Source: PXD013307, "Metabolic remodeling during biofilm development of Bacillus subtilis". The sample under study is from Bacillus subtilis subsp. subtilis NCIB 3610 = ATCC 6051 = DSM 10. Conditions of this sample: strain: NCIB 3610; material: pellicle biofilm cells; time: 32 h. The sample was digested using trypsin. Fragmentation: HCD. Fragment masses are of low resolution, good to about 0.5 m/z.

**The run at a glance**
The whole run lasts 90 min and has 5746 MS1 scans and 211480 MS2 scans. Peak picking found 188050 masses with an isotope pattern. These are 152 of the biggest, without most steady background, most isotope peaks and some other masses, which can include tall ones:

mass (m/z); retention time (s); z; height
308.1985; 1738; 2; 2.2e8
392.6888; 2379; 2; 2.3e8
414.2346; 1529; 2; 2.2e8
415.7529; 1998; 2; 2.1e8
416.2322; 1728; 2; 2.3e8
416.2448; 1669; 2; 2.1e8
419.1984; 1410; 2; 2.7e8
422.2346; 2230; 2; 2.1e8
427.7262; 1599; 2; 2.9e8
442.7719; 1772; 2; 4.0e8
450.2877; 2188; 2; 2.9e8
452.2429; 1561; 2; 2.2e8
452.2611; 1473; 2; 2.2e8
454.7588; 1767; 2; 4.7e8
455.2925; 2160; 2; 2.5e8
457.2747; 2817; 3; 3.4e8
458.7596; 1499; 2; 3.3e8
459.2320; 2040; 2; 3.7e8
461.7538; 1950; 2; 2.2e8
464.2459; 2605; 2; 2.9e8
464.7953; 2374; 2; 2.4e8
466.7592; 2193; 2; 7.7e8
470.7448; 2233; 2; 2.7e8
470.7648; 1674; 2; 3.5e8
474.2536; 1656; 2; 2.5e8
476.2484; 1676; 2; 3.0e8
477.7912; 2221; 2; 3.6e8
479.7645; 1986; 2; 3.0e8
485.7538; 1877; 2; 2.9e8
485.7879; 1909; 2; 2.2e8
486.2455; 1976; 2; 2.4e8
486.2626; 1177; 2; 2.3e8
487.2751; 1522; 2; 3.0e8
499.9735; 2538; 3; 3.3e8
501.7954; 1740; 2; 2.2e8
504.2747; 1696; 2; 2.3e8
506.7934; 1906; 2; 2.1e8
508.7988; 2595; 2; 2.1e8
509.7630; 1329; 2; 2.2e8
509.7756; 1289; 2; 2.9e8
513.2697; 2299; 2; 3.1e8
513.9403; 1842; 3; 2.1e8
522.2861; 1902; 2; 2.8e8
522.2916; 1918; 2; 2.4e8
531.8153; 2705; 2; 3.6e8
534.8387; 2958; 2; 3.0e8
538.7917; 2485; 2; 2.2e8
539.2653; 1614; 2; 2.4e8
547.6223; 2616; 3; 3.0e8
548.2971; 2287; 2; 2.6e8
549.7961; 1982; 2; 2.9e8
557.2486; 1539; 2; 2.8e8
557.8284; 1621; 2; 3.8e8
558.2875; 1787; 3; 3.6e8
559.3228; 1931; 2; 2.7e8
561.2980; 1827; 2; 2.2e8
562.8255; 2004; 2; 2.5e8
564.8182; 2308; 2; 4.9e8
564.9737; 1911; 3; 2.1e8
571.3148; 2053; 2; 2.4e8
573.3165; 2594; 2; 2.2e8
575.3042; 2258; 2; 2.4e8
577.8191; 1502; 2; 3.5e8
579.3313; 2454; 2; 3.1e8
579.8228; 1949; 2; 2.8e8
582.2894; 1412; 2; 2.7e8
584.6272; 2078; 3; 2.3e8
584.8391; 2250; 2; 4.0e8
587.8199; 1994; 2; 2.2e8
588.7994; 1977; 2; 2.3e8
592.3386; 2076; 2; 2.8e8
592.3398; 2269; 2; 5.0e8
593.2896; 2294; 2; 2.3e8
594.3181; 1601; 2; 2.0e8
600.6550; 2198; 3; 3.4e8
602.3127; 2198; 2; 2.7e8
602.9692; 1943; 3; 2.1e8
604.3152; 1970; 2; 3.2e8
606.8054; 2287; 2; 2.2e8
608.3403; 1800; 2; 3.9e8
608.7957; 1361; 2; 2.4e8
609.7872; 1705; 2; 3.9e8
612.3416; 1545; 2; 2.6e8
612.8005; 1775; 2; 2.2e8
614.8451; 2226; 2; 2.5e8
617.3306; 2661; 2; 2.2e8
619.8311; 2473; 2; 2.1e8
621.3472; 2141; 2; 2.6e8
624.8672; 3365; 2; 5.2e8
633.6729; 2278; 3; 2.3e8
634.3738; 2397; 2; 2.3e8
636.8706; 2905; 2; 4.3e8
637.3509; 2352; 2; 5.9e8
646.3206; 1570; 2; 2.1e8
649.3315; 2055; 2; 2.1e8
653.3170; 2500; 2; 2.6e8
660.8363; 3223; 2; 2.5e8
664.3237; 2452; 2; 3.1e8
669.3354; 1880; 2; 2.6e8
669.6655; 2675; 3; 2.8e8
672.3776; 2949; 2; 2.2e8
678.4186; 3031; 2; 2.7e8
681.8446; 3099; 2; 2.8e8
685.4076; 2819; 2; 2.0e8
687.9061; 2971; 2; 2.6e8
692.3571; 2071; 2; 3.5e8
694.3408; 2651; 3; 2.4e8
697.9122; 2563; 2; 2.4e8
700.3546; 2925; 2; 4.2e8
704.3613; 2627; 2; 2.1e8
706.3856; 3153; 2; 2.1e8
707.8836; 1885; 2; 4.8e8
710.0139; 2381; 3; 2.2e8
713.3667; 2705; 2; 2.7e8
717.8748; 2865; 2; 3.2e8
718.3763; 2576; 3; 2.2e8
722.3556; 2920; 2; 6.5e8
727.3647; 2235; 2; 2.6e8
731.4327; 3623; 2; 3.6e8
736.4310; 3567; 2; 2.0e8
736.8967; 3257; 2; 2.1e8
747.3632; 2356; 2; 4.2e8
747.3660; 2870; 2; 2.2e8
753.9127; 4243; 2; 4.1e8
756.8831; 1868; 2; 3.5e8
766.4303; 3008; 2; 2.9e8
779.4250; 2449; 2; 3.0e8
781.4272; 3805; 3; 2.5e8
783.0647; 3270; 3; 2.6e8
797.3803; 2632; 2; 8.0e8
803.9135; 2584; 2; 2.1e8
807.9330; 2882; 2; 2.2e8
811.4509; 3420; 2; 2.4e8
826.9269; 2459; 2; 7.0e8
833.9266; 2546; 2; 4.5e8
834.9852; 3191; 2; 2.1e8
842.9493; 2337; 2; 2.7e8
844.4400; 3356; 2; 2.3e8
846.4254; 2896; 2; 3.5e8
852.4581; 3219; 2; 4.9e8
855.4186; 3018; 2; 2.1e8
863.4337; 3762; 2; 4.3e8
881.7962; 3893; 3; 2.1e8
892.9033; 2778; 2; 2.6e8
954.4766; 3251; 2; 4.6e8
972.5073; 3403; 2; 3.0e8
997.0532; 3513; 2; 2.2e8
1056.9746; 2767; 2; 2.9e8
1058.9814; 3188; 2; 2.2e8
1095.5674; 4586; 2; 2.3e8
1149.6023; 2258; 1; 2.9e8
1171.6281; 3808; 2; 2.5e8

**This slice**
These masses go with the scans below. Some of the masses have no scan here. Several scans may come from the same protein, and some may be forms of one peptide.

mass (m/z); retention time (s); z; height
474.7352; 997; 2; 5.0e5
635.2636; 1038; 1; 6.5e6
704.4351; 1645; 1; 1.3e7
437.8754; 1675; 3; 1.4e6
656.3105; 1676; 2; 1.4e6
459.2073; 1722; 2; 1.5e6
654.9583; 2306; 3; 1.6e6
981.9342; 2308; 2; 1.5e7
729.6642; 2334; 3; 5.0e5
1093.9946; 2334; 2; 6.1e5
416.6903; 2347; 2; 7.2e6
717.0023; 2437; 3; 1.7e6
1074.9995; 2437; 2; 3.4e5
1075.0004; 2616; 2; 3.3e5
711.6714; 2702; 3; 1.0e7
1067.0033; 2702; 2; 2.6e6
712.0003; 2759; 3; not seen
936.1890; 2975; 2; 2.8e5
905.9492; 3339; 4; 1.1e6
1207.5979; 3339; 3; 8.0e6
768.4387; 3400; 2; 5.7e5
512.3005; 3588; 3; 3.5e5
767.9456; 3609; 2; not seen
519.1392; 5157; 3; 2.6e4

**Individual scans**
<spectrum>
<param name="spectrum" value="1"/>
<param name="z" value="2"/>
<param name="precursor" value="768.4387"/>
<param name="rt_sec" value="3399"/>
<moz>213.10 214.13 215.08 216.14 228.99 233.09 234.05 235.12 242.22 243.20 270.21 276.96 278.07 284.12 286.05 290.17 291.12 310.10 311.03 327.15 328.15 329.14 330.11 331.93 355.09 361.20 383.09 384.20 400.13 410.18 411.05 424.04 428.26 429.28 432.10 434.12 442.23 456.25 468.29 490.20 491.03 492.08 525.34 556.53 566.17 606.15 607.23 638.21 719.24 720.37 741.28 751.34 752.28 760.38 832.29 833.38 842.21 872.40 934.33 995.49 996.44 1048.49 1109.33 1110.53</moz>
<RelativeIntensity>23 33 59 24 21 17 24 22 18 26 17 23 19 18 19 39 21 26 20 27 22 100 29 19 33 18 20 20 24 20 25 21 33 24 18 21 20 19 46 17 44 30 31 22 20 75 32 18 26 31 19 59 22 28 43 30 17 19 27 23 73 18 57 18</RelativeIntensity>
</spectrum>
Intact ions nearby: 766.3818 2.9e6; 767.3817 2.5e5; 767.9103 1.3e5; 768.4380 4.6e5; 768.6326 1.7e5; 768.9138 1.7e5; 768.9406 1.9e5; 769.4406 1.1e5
Interpreted peaks: 234.05 (y2 +SK) | 434.12 (y4 +SI) | 491.03 (y5 +G) | 606.15 (y6 +N(deam)) | 719.24 (y7 +I) | 832.29 (y8 +L) | 995.49 (y9 +Y) | 215.08 (b2 +TL) | 329.14 (b3 +N) | 428.26 (b4 +V) | 410.18 (b4-H2O) | 411.05 (b4-NH3) | 400.13 (a4) | 607.23 (y6 M+1) | 833.38 (y8 M+1)
Leading candidate: TLNVLYLIN(deam)GSISK
Match confidence: 0.95
Protein: Actin-like segregation protein (alfA, S5DTP8)

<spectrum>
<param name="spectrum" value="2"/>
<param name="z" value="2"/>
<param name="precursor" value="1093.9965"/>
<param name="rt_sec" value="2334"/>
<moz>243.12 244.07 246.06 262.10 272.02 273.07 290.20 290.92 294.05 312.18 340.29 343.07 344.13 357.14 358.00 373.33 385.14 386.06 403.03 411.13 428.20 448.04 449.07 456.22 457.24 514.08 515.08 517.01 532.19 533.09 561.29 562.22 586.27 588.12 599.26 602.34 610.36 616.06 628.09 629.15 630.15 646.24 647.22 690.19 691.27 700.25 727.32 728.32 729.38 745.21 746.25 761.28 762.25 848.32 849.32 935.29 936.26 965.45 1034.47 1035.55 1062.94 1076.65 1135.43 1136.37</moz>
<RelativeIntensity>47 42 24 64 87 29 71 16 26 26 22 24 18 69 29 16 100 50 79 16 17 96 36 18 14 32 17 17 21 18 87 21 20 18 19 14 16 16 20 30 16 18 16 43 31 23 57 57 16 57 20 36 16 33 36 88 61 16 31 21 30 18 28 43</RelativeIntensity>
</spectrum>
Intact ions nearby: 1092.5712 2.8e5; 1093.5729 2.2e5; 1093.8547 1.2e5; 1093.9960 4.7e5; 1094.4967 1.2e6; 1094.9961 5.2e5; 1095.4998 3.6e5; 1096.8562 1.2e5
Interpreted peaks: 448.04 (y4) | 561.29 (y5 +L) | 690.19 (y6 +E) | 761.28 (y7 +A) | 848.32 (y8 +S) | 935.29 (y9 +S) | 1034.47 (y10 +V) | 290.20 (b2 +EC(cam)) | 403.03 (b3 +L) | 532.19 (b4 +E) | 646.24 (b5 +N) | 745.21 (b6 +V) | 965.45 (b8 +GY) | 272.02 (b2-H2O) | 385.14 (b3-H2O) | 514.08 (b4-H2O) | 628.09 (b5-H2O) | 629.15 (b5-NH3) | 727.32 (b6-H2O) | 262.10 (y2 or a2) | 1135.43 (y11 or b10-H2O) | 449.07 (y4 M+1) | 562.22 (y5 M+1) | 630.15 (b5-NH3 M+1) | 746.25 (b6 M+1) | 762.25 (y7 M+1) | 936.26 (y9 M+1) | 1035.55 (y10 M+1)
Leading candidate: EC(cam)LENVGYSTVSSAELGEDK
Match confidence: 0.99
Protein: Actin-like segregation protein (alfA, S5DTP8)

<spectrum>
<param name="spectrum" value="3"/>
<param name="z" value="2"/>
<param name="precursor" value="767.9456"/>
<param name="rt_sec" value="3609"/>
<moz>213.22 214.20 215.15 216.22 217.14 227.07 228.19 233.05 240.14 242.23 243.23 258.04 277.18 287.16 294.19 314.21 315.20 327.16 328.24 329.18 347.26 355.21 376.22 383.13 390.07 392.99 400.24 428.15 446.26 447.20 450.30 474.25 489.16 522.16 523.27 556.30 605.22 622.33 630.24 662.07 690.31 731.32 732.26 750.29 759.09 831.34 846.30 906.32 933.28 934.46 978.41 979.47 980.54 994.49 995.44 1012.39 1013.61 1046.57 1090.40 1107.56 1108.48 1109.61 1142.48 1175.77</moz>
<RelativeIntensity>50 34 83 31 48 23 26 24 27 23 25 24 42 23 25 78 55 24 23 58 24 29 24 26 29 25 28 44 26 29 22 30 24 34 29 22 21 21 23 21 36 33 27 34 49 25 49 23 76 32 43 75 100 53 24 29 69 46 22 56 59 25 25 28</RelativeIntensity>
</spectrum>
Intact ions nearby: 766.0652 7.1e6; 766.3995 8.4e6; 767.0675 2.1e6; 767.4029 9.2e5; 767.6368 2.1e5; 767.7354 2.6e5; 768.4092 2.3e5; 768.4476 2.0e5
Compared with scan 1, this peptide measures about 0.99 Da lighter. The peaks in common include scan 1's b2, b3 and b4.
Interpreted peaks: 347.26 (y3 +ISK) | 605.22 (y6 +NGS) | 831.34 (y8 +LI) | 994.49 (y9 +Y) | 1107.56 (y10 +L) | 215.15 (b2 +TL) | 329.18 (b3 +N) | 428.15 (b4 +V) | 400.24 (a4) | 759.09 (precursor-H2O^2) | 995.44 (y9 M+1)
Leading candidate: TLNVLYLINGSISK
Match confidence: 0.99
Protein: Actin-like segregation protein (alfA, S5DTP8)

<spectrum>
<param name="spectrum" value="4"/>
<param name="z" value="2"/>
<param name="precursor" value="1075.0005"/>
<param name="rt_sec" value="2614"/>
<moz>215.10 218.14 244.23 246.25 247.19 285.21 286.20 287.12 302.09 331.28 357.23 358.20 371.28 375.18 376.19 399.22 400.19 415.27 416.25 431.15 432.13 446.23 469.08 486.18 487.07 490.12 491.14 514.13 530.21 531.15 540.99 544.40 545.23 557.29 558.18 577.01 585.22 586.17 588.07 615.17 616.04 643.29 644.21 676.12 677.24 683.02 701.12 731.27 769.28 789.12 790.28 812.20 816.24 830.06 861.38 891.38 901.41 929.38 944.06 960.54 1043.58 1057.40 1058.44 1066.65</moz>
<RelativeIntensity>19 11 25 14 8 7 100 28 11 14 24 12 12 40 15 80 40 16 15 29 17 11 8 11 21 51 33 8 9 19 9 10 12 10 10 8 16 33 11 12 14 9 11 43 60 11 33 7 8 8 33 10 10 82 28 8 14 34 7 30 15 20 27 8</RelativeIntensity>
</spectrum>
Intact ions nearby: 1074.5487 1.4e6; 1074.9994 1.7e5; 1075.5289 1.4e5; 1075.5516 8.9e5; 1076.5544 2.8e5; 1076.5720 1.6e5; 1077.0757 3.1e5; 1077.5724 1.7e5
Interpreted peaks: 218.14 (y2 +AK) | 331.28 (y3 +L) | 446.23 (y4 +D) | 577.01 (y5 +M) | 891.38 (y8 +NSI) | 944.06 (y18^2) | 487.07 (b4) | 588.07 (b5 +T) | 701.12 (b6 +I) | 929.38 (b9 +NGG) | 469.08 (b4-H2O) | 901.41 (a9)
Leading candidate: M(ox)DSHTINGGTIDNSIMDLAK
Match confidence: 0.90
Protein: Actin-like segregation protein (alfA, S5DTP8)

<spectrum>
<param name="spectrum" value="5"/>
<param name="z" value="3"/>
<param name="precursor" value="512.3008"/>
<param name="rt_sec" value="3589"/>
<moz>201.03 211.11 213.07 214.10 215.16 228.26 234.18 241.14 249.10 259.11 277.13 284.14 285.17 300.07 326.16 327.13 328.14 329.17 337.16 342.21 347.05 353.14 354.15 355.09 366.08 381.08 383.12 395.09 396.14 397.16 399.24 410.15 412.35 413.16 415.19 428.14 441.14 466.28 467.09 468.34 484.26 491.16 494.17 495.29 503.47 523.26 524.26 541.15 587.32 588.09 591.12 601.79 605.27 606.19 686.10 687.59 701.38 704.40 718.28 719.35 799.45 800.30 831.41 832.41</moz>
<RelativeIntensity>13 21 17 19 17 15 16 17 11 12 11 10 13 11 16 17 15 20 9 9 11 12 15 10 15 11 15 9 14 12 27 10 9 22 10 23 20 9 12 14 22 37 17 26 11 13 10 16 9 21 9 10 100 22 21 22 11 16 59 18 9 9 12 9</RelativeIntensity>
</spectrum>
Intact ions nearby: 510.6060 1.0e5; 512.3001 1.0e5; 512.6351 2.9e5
Same neutral mass as scan 3, at another charge and at about the same time. The peaks in common include scan 3's b3, b4, y3, y6 and y8.
Interpreted peaks: 234.18 (y2 +SK) | 347.05 (y3 +I) | 491.16 (y5 +GS) | 605.27 (y6 +N) | 718.28 (y7 +I) | 831.41 (y8 +L) | 329.17 (b3 +TLN) | 428.14 (b4 +V) | 704.40 (b6 +LY) | 523.26 (b5-H2O or b9^2) | 606.19 (y6 M+1) | 719.35 (y7 M+1)
Leading candidate: TLNVLYLINGSISK
Match confidence: 0.99
Protein: Actin-like segregation protein (alfA, S5DTP8)

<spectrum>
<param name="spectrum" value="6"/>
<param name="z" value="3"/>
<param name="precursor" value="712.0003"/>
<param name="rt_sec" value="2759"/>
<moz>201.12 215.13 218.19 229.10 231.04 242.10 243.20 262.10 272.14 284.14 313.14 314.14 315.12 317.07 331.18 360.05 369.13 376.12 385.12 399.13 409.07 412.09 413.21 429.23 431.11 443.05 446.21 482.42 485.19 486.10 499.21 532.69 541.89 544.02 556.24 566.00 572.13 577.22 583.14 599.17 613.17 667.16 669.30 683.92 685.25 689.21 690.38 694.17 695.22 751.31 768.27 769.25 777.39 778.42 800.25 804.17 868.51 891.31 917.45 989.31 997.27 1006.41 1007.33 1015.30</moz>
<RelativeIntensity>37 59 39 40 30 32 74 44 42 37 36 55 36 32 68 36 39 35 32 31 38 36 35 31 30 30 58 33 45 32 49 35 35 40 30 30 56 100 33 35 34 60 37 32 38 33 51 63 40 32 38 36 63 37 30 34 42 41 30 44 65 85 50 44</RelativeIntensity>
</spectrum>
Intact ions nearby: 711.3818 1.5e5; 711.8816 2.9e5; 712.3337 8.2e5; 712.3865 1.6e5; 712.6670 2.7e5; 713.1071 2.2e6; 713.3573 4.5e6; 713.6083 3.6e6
Compared with scan 4, the neutral mass is about 15.01 Da lighter. Shared peaks include scan 4's y2, y3, y4, y5 and y8.
Interpreted peaks: 218.19 (y2 +AK) | 331.18 (y3 +L) | 446.21 (y4 +D) | 577.22 (y5 +M) | 690.38 (y6 +I) | 777.39 (y7 +S) | 891.31 (y8 +N) | 1006.41 (y9 +D) | 572.13 (b5) | 685.25 (b6 +I) | 800.25 (b7 +N(deam)) | 1015.30 (b10 +GGT) | 313.14 (y3-H2O) | 778.42 (y7 M+1) | 1007.33 (y9 M+1)
Leading candidate: MDSHTIN(deam)GGTIDNSIMDLAK
Match confidence: 0.90
Protein: Actin-like segregation protein (alfA, S5DTP8)

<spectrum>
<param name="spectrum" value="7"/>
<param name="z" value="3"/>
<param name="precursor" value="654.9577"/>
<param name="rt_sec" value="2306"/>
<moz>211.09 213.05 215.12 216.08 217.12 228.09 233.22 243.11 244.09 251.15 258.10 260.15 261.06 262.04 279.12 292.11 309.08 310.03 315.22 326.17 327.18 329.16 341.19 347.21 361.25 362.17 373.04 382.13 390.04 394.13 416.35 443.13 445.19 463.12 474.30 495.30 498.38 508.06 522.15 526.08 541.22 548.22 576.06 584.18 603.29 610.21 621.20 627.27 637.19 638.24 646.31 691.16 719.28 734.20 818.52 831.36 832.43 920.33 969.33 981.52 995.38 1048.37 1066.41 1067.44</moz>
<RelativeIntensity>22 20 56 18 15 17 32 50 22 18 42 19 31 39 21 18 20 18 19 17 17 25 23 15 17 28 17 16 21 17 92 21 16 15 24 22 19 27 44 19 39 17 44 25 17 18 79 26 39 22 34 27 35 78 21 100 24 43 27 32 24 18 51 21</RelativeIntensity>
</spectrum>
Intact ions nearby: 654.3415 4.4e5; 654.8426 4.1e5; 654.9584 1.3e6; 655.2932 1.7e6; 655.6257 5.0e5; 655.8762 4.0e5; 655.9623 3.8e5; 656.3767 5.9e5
Interpreted peaks: 261.06 (y3 +GGK) | 362.17 (y4 +T) | 522.15 (y5 +C(cam)) | 621.20 (y6 +V) | 734.20 (y7 +I) | 831.36 (y8 +P) | 416.35 (y8^2) | 637.19 (y11^2 +YDY) | 262.04 (b2 +TC(cam)) | 463.12 (b4 +SN) | 576.06 (b5 +I) | 691.16 (b6 +D) | 969.33 (b8 +YD) | 243.11 (y3-H2O) | 548.22 (a5) | 832.43 (y8 M+1)
Leading candidate: TC(cam)SNIDYDYPIVC(cam)TGGK
Match confidence: 0.99
Protein: Actin-like segregation protein (alfA, S5DTP8)

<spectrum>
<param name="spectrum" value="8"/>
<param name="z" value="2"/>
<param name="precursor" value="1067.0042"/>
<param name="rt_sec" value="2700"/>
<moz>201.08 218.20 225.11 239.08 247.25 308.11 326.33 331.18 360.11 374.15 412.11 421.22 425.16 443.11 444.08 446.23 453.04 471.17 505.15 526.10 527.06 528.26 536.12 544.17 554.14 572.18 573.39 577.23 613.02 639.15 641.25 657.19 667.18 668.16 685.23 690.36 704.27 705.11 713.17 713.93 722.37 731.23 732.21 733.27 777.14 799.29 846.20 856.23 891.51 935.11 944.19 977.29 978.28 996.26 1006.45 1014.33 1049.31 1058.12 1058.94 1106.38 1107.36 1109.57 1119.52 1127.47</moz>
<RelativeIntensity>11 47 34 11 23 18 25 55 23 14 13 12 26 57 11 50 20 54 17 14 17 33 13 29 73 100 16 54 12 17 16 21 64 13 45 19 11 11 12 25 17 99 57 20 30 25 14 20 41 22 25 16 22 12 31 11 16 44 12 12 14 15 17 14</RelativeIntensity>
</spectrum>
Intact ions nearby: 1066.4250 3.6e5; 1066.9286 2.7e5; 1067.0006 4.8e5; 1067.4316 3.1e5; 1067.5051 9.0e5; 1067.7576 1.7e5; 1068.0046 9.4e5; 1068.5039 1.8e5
Against scan 6, the neutral mass is about 0.99 Da lighter. Shared peaks include scan 6's b6, y2, y3, y4, y5, y6, y8 and y9.
Interpreted peaks: 218.20 (y2 +AK) | 331.18 (y3 +L) | 446.23 (y4 +D) | 577.23 (y5 +M) | 690.36 (y6 +I) | 891.51 (y8 +NS) | 1006.45 (y9 +D) | 1119.52 (y10 +I) | 944.19 (y18^2) | 471.17 (b4) | 572.18 (b5 +T) | 685.23 (b6 +I) | 799.29 (b7 +N) | 856.23 (b8 +G) | 1014.33 (b10 +GT) | 1127.47 (b11 +I) | 201.08 (y2-NH3) | 453.04 (b4-H2O) | 554.14 (b5-H2O) | 667.18 (b6-H2O) | 443.11 (a4) | 544.17 (a5) | 657.19 (a6) | 1058.12 (precursor-H2O^2) | 668.16 (b6-H2O M+1)
Leading candidate: MDSHTINGGTIDNSIMDLAK
Match confidence: 0.99
Protein: Actin-like segregation protein (alfA, S5DTP8)

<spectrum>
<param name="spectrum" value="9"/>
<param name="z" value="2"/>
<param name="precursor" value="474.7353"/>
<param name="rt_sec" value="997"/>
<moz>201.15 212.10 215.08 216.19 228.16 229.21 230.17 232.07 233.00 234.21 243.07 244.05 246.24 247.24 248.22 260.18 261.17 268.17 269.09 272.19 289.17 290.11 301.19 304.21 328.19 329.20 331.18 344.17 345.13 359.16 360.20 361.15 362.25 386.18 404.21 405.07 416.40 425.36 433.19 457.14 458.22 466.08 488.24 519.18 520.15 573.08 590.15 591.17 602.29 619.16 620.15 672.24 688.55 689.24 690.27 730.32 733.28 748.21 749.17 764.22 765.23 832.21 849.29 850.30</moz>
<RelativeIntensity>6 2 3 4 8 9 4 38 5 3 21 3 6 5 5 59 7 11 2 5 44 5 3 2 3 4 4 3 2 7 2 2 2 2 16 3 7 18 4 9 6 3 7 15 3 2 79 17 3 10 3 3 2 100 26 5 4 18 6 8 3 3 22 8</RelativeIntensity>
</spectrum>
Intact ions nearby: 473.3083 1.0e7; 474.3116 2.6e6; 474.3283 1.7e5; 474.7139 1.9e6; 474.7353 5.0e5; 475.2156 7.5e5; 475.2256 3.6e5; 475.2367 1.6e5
Interpreted peaks: 433.19 (y4) | 619.16 (y6 +GE) | 748.21 (y7 +E) | 201.15 (b2 +SL) | 344.17 (y3-H2O) | 730.32 (y7-H2O) | 620.15 (y6 M+1) | 749.17 (y7 M+1)
Leading candidate: SLEGEAQSK
Match confidence: 0.35

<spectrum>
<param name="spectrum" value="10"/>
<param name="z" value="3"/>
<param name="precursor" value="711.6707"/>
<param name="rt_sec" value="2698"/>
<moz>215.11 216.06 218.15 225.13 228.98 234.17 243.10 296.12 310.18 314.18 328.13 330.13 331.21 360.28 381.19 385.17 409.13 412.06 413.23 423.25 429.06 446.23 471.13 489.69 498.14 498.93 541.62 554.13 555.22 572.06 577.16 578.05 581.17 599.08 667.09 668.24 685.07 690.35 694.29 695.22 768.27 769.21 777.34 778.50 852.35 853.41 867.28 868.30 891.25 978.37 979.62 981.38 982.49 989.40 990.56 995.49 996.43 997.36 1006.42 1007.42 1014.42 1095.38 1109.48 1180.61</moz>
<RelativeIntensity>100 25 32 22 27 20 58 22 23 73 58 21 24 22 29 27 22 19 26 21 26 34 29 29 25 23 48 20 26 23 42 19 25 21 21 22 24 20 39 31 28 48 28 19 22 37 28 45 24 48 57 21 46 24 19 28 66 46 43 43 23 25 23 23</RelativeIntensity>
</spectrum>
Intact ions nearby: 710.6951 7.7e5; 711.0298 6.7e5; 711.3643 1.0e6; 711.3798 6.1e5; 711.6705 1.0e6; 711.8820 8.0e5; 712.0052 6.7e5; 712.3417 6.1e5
Same neutral mass as scan 8, in a different charge state and at about the same time. Shared peaks include that scan's b5, b10, y2, y3, y4, y5, y6 and y9.
Interpreted peaks: 218.15 (y2 +AK) | 331.21 (y3 +L) | 446.23 (y4 +D) | 577.16 (y5 +M) | 690.35 (y6 +I) | 777.34 (y7 +S) | 1006.42 (y9 +DN) | 471.13 (b4) | 572.06 (b5 +T) | 1014.42 (b10) | 314.18 (y3-NH3) | 989.40 (y9-NH3) | 228.98 (b2-H2O) | 554.13 (b5-H2O) | 996.43 (b10-H2O) | 1109.48 (b11-H2O) | 578.05 (y5 M+1) | 997.36 (b10-H2O M+1)
Leading candidate: MDSHTINGGTIDNSIMDLAK
Match confidence: 0.99
Protein: Actin-like segregation protein (alfA, S5DTP8)

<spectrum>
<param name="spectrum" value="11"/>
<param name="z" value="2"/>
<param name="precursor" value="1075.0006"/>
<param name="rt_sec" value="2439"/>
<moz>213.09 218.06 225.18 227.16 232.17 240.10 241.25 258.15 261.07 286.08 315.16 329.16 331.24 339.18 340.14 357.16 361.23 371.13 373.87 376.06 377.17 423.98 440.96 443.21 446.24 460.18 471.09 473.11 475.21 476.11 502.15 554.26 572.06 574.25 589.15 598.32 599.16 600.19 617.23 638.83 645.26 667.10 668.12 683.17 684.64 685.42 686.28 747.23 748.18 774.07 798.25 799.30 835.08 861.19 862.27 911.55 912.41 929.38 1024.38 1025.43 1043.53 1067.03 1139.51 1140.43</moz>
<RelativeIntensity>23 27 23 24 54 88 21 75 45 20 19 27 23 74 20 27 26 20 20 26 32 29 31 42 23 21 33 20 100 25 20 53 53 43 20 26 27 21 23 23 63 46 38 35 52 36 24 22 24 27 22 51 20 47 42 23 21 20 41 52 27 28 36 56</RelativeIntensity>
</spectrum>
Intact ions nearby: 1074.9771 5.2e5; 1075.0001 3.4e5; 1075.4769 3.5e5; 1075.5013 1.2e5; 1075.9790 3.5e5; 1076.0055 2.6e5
Same precursor as scan 4, but 3 min earlier. A modification may sit on another residue here, which would move the fragments between the two sites. The peaks in common include that scan's y2, y3 and y4.
Interpreted peaks: 218.06 (y2 +AK) | 331.24 (y3 +L) | 446.24 (y4 +D) | 471.09 (b4) | 572.06 (b5 +T) | 799.30 (b7 +IN) | 554.26 (b5-H2O)
Leading candidate: MDSHTINGGTIDNSIM(ox)DLAK
Match confidence: 0.90
Protein: Actin-like segregation protein (alfA, S5DTP8)

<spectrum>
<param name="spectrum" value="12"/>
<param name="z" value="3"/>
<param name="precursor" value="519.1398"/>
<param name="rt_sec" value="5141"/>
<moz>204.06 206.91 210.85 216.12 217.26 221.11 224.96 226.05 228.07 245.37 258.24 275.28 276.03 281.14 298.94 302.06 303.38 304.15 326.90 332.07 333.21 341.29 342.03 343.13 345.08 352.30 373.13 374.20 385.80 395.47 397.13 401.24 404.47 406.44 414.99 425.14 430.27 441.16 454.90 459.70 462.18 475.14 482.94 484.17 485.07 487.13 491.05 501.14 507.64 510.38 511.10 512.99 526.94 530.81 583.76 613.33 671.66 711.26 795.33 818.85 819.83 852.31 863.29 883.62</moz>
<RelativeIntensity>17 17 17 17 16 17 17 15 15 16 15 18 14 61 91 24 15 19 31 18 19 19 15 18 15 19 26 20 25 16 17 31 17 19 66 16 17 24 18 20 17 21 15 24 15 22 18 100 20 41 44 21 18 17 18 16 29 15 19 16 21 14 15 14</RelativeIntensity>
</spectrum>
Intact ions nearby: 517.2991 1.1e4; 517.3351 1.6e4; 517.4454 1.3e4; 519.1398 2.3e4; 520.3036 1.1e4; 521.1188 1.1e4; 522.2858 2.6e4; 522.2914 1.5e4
Interpreted peaks: -
Leading candidate: no reliable match

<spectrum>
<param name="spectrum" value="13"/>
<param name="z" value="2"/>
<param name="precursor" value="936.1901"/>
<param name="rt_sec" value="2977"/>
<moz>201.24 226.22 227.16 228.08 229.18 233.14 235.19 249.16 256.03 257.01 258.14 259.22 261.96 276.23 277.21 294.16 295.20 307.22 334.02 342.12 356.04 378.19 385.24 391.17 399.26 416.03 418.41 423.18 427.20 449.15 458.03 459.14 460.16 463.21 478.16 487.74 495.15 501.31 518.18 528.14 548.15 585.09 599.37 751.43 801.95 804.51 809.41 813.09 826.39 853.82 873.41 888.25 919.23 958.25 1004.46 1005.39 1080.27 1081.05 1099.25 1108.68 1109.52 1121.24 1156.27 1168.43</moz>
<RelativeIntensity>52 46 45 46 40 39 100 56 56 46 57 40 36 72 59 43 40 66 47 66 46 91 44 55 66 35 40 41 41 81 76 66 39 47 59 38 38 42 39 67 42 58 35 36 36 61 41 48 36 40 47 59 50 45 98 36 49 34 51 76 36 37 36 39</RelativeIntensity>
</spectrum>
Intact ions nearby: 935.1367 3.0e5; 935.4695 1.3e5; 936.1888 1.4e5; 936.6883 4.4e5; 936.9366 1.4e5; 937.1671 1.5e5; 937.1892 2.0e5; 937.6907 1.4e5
Interpreted peaks: -
Leading candidate: unknown

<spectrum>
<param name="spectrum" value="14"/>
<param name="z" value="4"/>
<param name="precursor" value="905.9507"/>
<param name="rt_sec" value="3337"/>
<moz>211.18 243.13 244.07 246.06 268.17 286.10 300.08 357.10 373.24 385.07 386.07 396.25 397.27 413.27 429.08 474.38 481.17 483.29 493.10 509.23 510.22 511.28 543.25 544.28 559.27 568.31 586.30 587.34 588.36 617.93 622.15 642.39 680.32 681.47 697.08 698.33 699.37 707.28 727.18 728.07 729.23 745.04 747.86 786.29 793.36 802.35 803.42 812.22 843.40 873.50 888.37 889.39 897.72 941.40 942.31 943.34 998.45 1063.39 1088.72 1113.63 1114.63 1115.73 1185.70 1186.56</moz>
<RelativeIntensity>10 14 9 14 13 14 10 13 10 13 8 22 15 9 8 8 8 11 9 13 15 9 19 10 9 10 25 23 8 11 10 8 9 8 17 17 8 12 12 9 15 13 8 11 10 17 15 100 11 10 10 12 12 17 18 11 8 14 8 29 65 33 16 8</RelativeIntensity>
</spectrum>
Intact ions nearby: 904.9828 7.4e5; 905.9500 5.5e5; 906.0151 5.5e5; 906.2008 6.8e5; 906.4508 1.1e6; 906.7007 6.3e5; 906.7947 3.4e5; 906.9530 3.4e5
Interpreted peaks: 373.24 (y3 +LLK) | 543.25 (y5 +GL) | 642.39 (y6 +V) | 729.23 (y7 +S) | 843.40 (y8 +N) | 942.31 (y9 +V) | 941.40 (y17^2) | 745.04 (b6) | 802.35 (b7 +G) | 385.07 (b3-H2O) | 943.34 (y9 M+1)
Leading candidate: EC(cam)LENVGYSTVSSAELGEDKPSYYVNSVGLLLK
Match confidence: 0.90
Protein: Actin-like segregation protein (alfA, S5DTP8)

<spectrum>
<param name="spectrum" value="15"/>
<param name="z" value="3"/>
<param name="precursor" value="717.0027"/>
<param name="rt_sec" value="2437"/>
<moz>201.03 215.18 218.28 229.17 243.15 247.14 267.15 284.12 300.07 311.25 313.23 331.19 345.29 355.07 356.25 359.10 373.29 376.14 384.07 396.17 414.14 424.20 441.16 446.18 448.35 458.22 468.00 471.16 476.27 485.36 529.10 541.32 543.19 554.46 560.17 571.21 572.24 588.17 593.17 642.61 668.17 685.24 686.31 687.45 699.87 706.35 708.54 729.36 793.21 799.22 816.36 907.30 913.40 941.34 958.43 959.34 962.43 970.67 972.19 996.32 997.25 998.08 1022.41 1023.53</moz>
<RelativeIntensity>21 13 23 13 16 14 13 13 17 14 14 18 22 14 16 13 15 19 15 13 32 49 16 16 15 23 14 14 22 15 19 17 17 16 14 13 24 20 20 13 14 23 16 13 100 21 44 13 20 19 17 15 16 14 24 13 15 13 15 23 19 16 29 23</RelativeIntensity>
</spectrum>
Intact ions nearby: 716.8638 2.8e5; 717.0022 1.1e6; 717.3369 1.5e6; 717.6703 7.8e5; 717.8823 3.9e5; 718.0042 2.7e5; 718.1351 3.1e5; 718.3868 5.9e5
The same neutral mass as scan 4, in a different charge state, but 3 min earlier. A modification may sit on another residue here, which would move the fragments between the two sites. Recurring here: that scan's y2, y3 and y4.
Interpreted peaks: 218.28 (y2 +AK) | 331.19 (y3 +L) | 446.18 (y4 +D) | 593.17 (y5 +M(ox)) | 706.35 (y6 +I) | 793.21 (y7 +S) | 907.30 (y8 +N) | 1022.41 (y9 +D) | 247.14 (b2 +MD) | 471.16 (b4 +SH) | 572.24 (b5 +T) | 685.24 (b6 +I) | 799.22 (b7 +N) | 913.40 (b9 +GG) | 201.03 (y2-NH3) | 1023.53 (y9 M+1)
Leading candidate: MDSHTINGGTIDNSIM(ox)DLAK
Match confidence: 0.99
Protein: Actin-like segregation protein (alfA, S5DTP8)

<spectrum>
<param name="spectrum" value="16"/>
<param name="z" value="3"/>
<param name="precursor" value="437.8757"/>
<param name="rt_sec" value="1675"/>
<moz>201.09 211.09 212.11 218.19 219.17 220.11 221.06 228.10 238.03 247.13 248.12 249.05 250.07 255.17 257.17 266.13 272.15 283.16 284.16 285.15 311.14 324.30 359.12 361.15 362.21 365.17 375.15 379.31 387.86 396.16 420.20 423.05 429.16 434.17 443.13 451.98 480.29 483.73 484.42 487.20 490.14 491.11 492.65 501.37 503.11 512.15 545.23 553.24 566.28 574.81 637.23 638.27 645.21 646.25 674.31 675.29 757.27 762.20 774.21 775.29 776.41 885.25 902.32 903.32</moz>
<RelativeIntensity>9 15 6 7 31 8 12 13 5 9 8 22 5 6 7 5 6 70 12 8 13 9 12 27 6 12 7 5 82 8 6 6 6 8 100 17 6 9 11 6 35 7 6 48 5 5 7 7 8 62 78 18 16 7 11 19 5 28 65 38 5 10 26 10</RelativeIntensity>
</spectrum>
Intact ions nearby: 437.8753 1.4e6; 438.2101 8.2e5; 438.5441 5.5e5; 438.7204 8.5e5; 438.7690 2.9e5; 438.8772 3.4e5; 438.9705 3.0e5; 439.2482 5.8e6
Interpreted peaks: 361.15 (y3 +GER) | 490.14 (y4 +E) | 637.23 (y5 +F) | 774.21 (y6 +H) | 387.86 (y6^2) | 902.32 (y7 +Q) | 451.98 (y7^2) | 501.37 (y8^2 +V) | 574.81 (y9^2 +F) | 311.14 (b2 +YF) | 675.29 (b5 +VQH) | 757.27 (y6-NH3) | 283.16 (a2) | 362.21 (y3 M+1) | 491.11 (y4 M+1) | 638.27 (y5 M+1) | 775.29 (y6 M+1) | 903.32 (y7 M+1)
Leading candidate: YFVQHFEGER
Match confidence: 0.99
Protein: Actin-like segregation protein (alfA, S5DTP8)

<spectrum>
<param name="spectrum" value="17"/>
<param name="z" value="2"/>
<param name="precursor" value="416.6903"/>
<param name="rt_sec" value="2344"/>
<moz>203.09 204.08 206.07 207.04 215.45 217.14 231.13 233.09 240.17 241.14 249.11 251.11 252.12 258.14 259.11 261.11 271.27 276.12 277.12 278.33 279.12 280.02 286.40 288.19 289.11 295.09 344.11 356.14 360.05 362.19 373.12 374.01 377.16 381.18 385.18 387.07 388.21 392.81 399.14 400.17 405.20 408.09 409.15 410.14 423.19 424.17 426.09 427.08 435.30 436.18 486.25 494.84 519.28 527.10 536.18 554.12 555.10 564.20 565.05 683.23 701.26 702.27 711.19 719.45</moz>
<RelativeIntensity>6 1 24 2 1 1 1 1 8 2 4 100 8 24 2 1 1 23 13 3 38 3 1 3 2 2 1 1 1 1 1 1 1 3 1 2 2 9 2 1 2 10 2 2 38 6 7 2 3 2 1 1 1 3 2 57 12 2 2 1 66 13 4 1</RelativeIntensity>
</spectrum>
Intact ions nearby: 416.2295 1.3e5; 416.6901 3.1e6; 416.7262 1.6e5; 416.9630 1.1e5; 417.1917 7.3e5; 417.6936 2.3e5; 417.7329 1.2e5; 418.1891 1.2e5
Interpreted peaks: -
Leading candidate: not identified

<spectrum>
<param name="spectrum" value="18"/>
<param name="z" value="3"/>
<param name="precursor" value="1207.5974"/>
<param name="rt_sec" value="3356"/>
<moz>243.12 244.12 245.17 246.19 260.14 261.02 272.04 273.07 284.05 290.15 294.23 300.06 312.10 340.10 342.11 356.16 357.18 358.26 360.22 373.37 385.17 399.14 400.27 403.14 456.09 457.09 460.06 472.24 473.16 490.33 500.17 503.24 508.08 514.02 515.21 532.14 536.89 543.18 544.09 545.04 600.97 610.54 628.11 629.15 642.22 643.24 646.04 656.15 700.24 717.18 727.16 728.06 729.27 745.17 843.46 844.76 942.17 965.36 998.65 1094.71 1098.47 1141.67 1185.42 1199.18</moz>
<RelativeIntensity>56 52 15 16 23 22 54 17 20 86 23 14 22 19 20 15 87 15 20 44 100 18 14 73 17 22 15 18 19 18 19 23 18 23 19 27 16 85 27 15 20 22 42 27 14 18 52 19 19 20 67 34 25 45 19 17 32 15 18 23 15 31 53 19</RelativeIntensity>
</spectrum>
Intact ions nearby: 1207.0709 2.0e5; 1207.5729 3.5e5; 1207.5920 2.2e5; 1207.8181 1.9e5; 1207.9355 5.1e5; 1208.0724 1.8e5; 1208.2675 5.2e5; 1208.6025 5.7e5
The same neutral mass as scan 14, at another charge and at about the same time. Recurring here: that scan's b6, y3, y5, y6 and y8.
Interpreted peaks: 260.14 (y2 +LK) | 373.37 (y3 +L) | 543.18 (y5 +GL) | 642.22 (y6 +V) | 843.46 (y8 +NS) | 1098.47 (y20^2) | 1141.67 (y21^2 +S) | 1185.42 (y22^2 +S) | 290.15 (b2 +EC(cam)) | 403.14 (b3 +L) | 532.14 (b4 +E) | 646.04 (b5 +N) | 745.17 (b6 +V) | 965.36 (b8 +GY) | 514.02 (b4-H2O) | 272.04 (b2-H2O or y5^2) | 628.11 (y17^3 or b5-H2O) | 727.16 (b6-H2O or y13^2) | 544.09 (y5 M+1)
Leading candidate: EC(cam)LENVGYSTVSSAELGEDKPSYYVNSVGLLLK
Match confidence: 0.99
Protein: Actin-like segregation protein (alfA, S5DTP8)

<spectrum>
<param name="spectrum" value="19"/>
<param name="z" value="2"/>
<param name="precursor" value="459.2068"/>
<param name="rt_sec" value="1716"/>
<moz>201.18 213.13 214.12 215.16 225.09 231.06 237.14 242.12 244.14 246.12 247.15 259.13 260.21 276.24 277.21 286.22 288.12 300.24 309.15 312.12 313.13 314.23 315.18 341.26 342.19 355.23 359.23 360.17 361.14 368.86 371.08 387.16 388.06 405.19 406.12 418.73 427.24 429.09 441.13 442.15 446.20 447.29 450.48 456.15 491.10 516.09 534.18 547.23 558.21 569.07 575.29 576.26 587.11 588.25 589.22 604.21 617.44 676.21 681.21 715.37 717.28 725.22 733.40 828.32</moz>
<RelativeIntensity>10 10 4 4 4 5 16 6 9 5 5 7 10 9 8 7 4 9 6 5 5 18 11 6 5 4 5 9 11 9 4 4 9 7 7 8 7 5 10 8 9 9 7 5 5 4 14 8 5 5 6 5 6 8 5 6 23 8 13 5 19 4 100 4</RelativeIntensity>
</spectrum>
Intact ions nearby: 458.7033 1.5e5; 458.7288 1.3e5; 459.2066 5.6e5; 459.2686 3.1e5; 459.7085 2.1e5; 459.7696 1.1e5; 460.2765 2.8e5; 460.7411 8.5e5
Interpreted peaks: 237.14 (y2 +FA) | 276.24 (b2 +KF) | 405.19 (b3 +E) | 534.18 (b4 +E) | 681.21 (b5 +M(ox)) | 828.32 (b6 +F) | 259.13 (b2-NH3) | 387.16 (b3-H2O) | 388.06 (b3-NH3)
Leading candidate: KFEEM(ox)FA
Match confidence: 0.75
Protein: Actin-like segregation protein (alfA, S5DTP8), if the peptide is right

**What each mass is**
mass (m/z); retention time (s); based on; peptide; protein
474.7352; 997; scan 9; SLEGEAQSK (only a guess); -
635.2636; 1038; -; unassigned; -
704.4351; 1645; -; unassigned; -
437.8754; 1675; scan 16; YFVQHFEGER; alfA
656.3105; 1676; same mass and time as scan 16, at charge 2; YFVQHFEGER; alfA
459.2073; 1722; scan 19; KFEEM(ox)FA (uncertain); alfA, if the peptide is right
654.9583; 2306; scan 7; TC(cam)SNIDYDYPIVC(cam)TGGK; alfA
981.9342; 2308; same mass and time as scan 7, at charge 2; TC(cam)SNIDYDYPIVC(cam)TGGK; alfA
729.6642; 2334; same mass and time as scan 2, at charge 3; EC(cam)LENVGYSTVSSAELGEDK; alfA
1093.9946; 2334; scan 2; EC(cam)LENVGYSTVSSAELGEDK; alfA
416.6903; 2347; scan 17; unassigned; -
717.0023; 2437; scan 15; MDSHTINGGTIDNSIM(ox)DLAK; alfA
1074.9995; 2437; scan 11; MDSHTINGGTIDNSIM(ox)DLAK; alfA
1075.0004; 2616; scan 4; M(ox)DSHTINGGTIDNSIMDLAK; alfA
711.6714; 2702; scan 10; MDSHTINGGTIDNSIMDLAK; alfA
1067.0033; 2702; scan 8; MDSHTINGGTIDNSIMDLAK; alfA
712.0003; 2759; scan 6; MDSHTIN(deam)GGTIDNSIMDLAK; alfA
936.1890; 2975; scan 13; unassigned; -
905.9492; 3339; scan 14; EC(cam)LENVGYSTVSSAELGEDKPSYYVNSVGLLLK; alfA
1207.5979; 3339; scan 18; EC(cam)LENVGYSTVSSAELGEDKPSYYVNSVGLLLK; alfA
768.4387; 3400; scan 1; TLNVLYLIN(deam)GSISK; alfA
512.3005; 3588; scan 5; TLNVLYLINGSISK; alfA
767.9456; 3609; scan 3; TLNVLYLINGSISK; alfA
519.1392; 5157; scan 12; unassigned; -

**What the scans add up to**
- Scans 1, 2, 3, 4, 5, 6, 7, 8, 10, 11, 14, 15, 16 and 18: 6 peptides of Actin-like segregation protein (alfA, S5DTP8). These scans cover residues 121-130, 173-206, 211-227 and 233-265 of its 275 residues. Scan 19 may belong here too.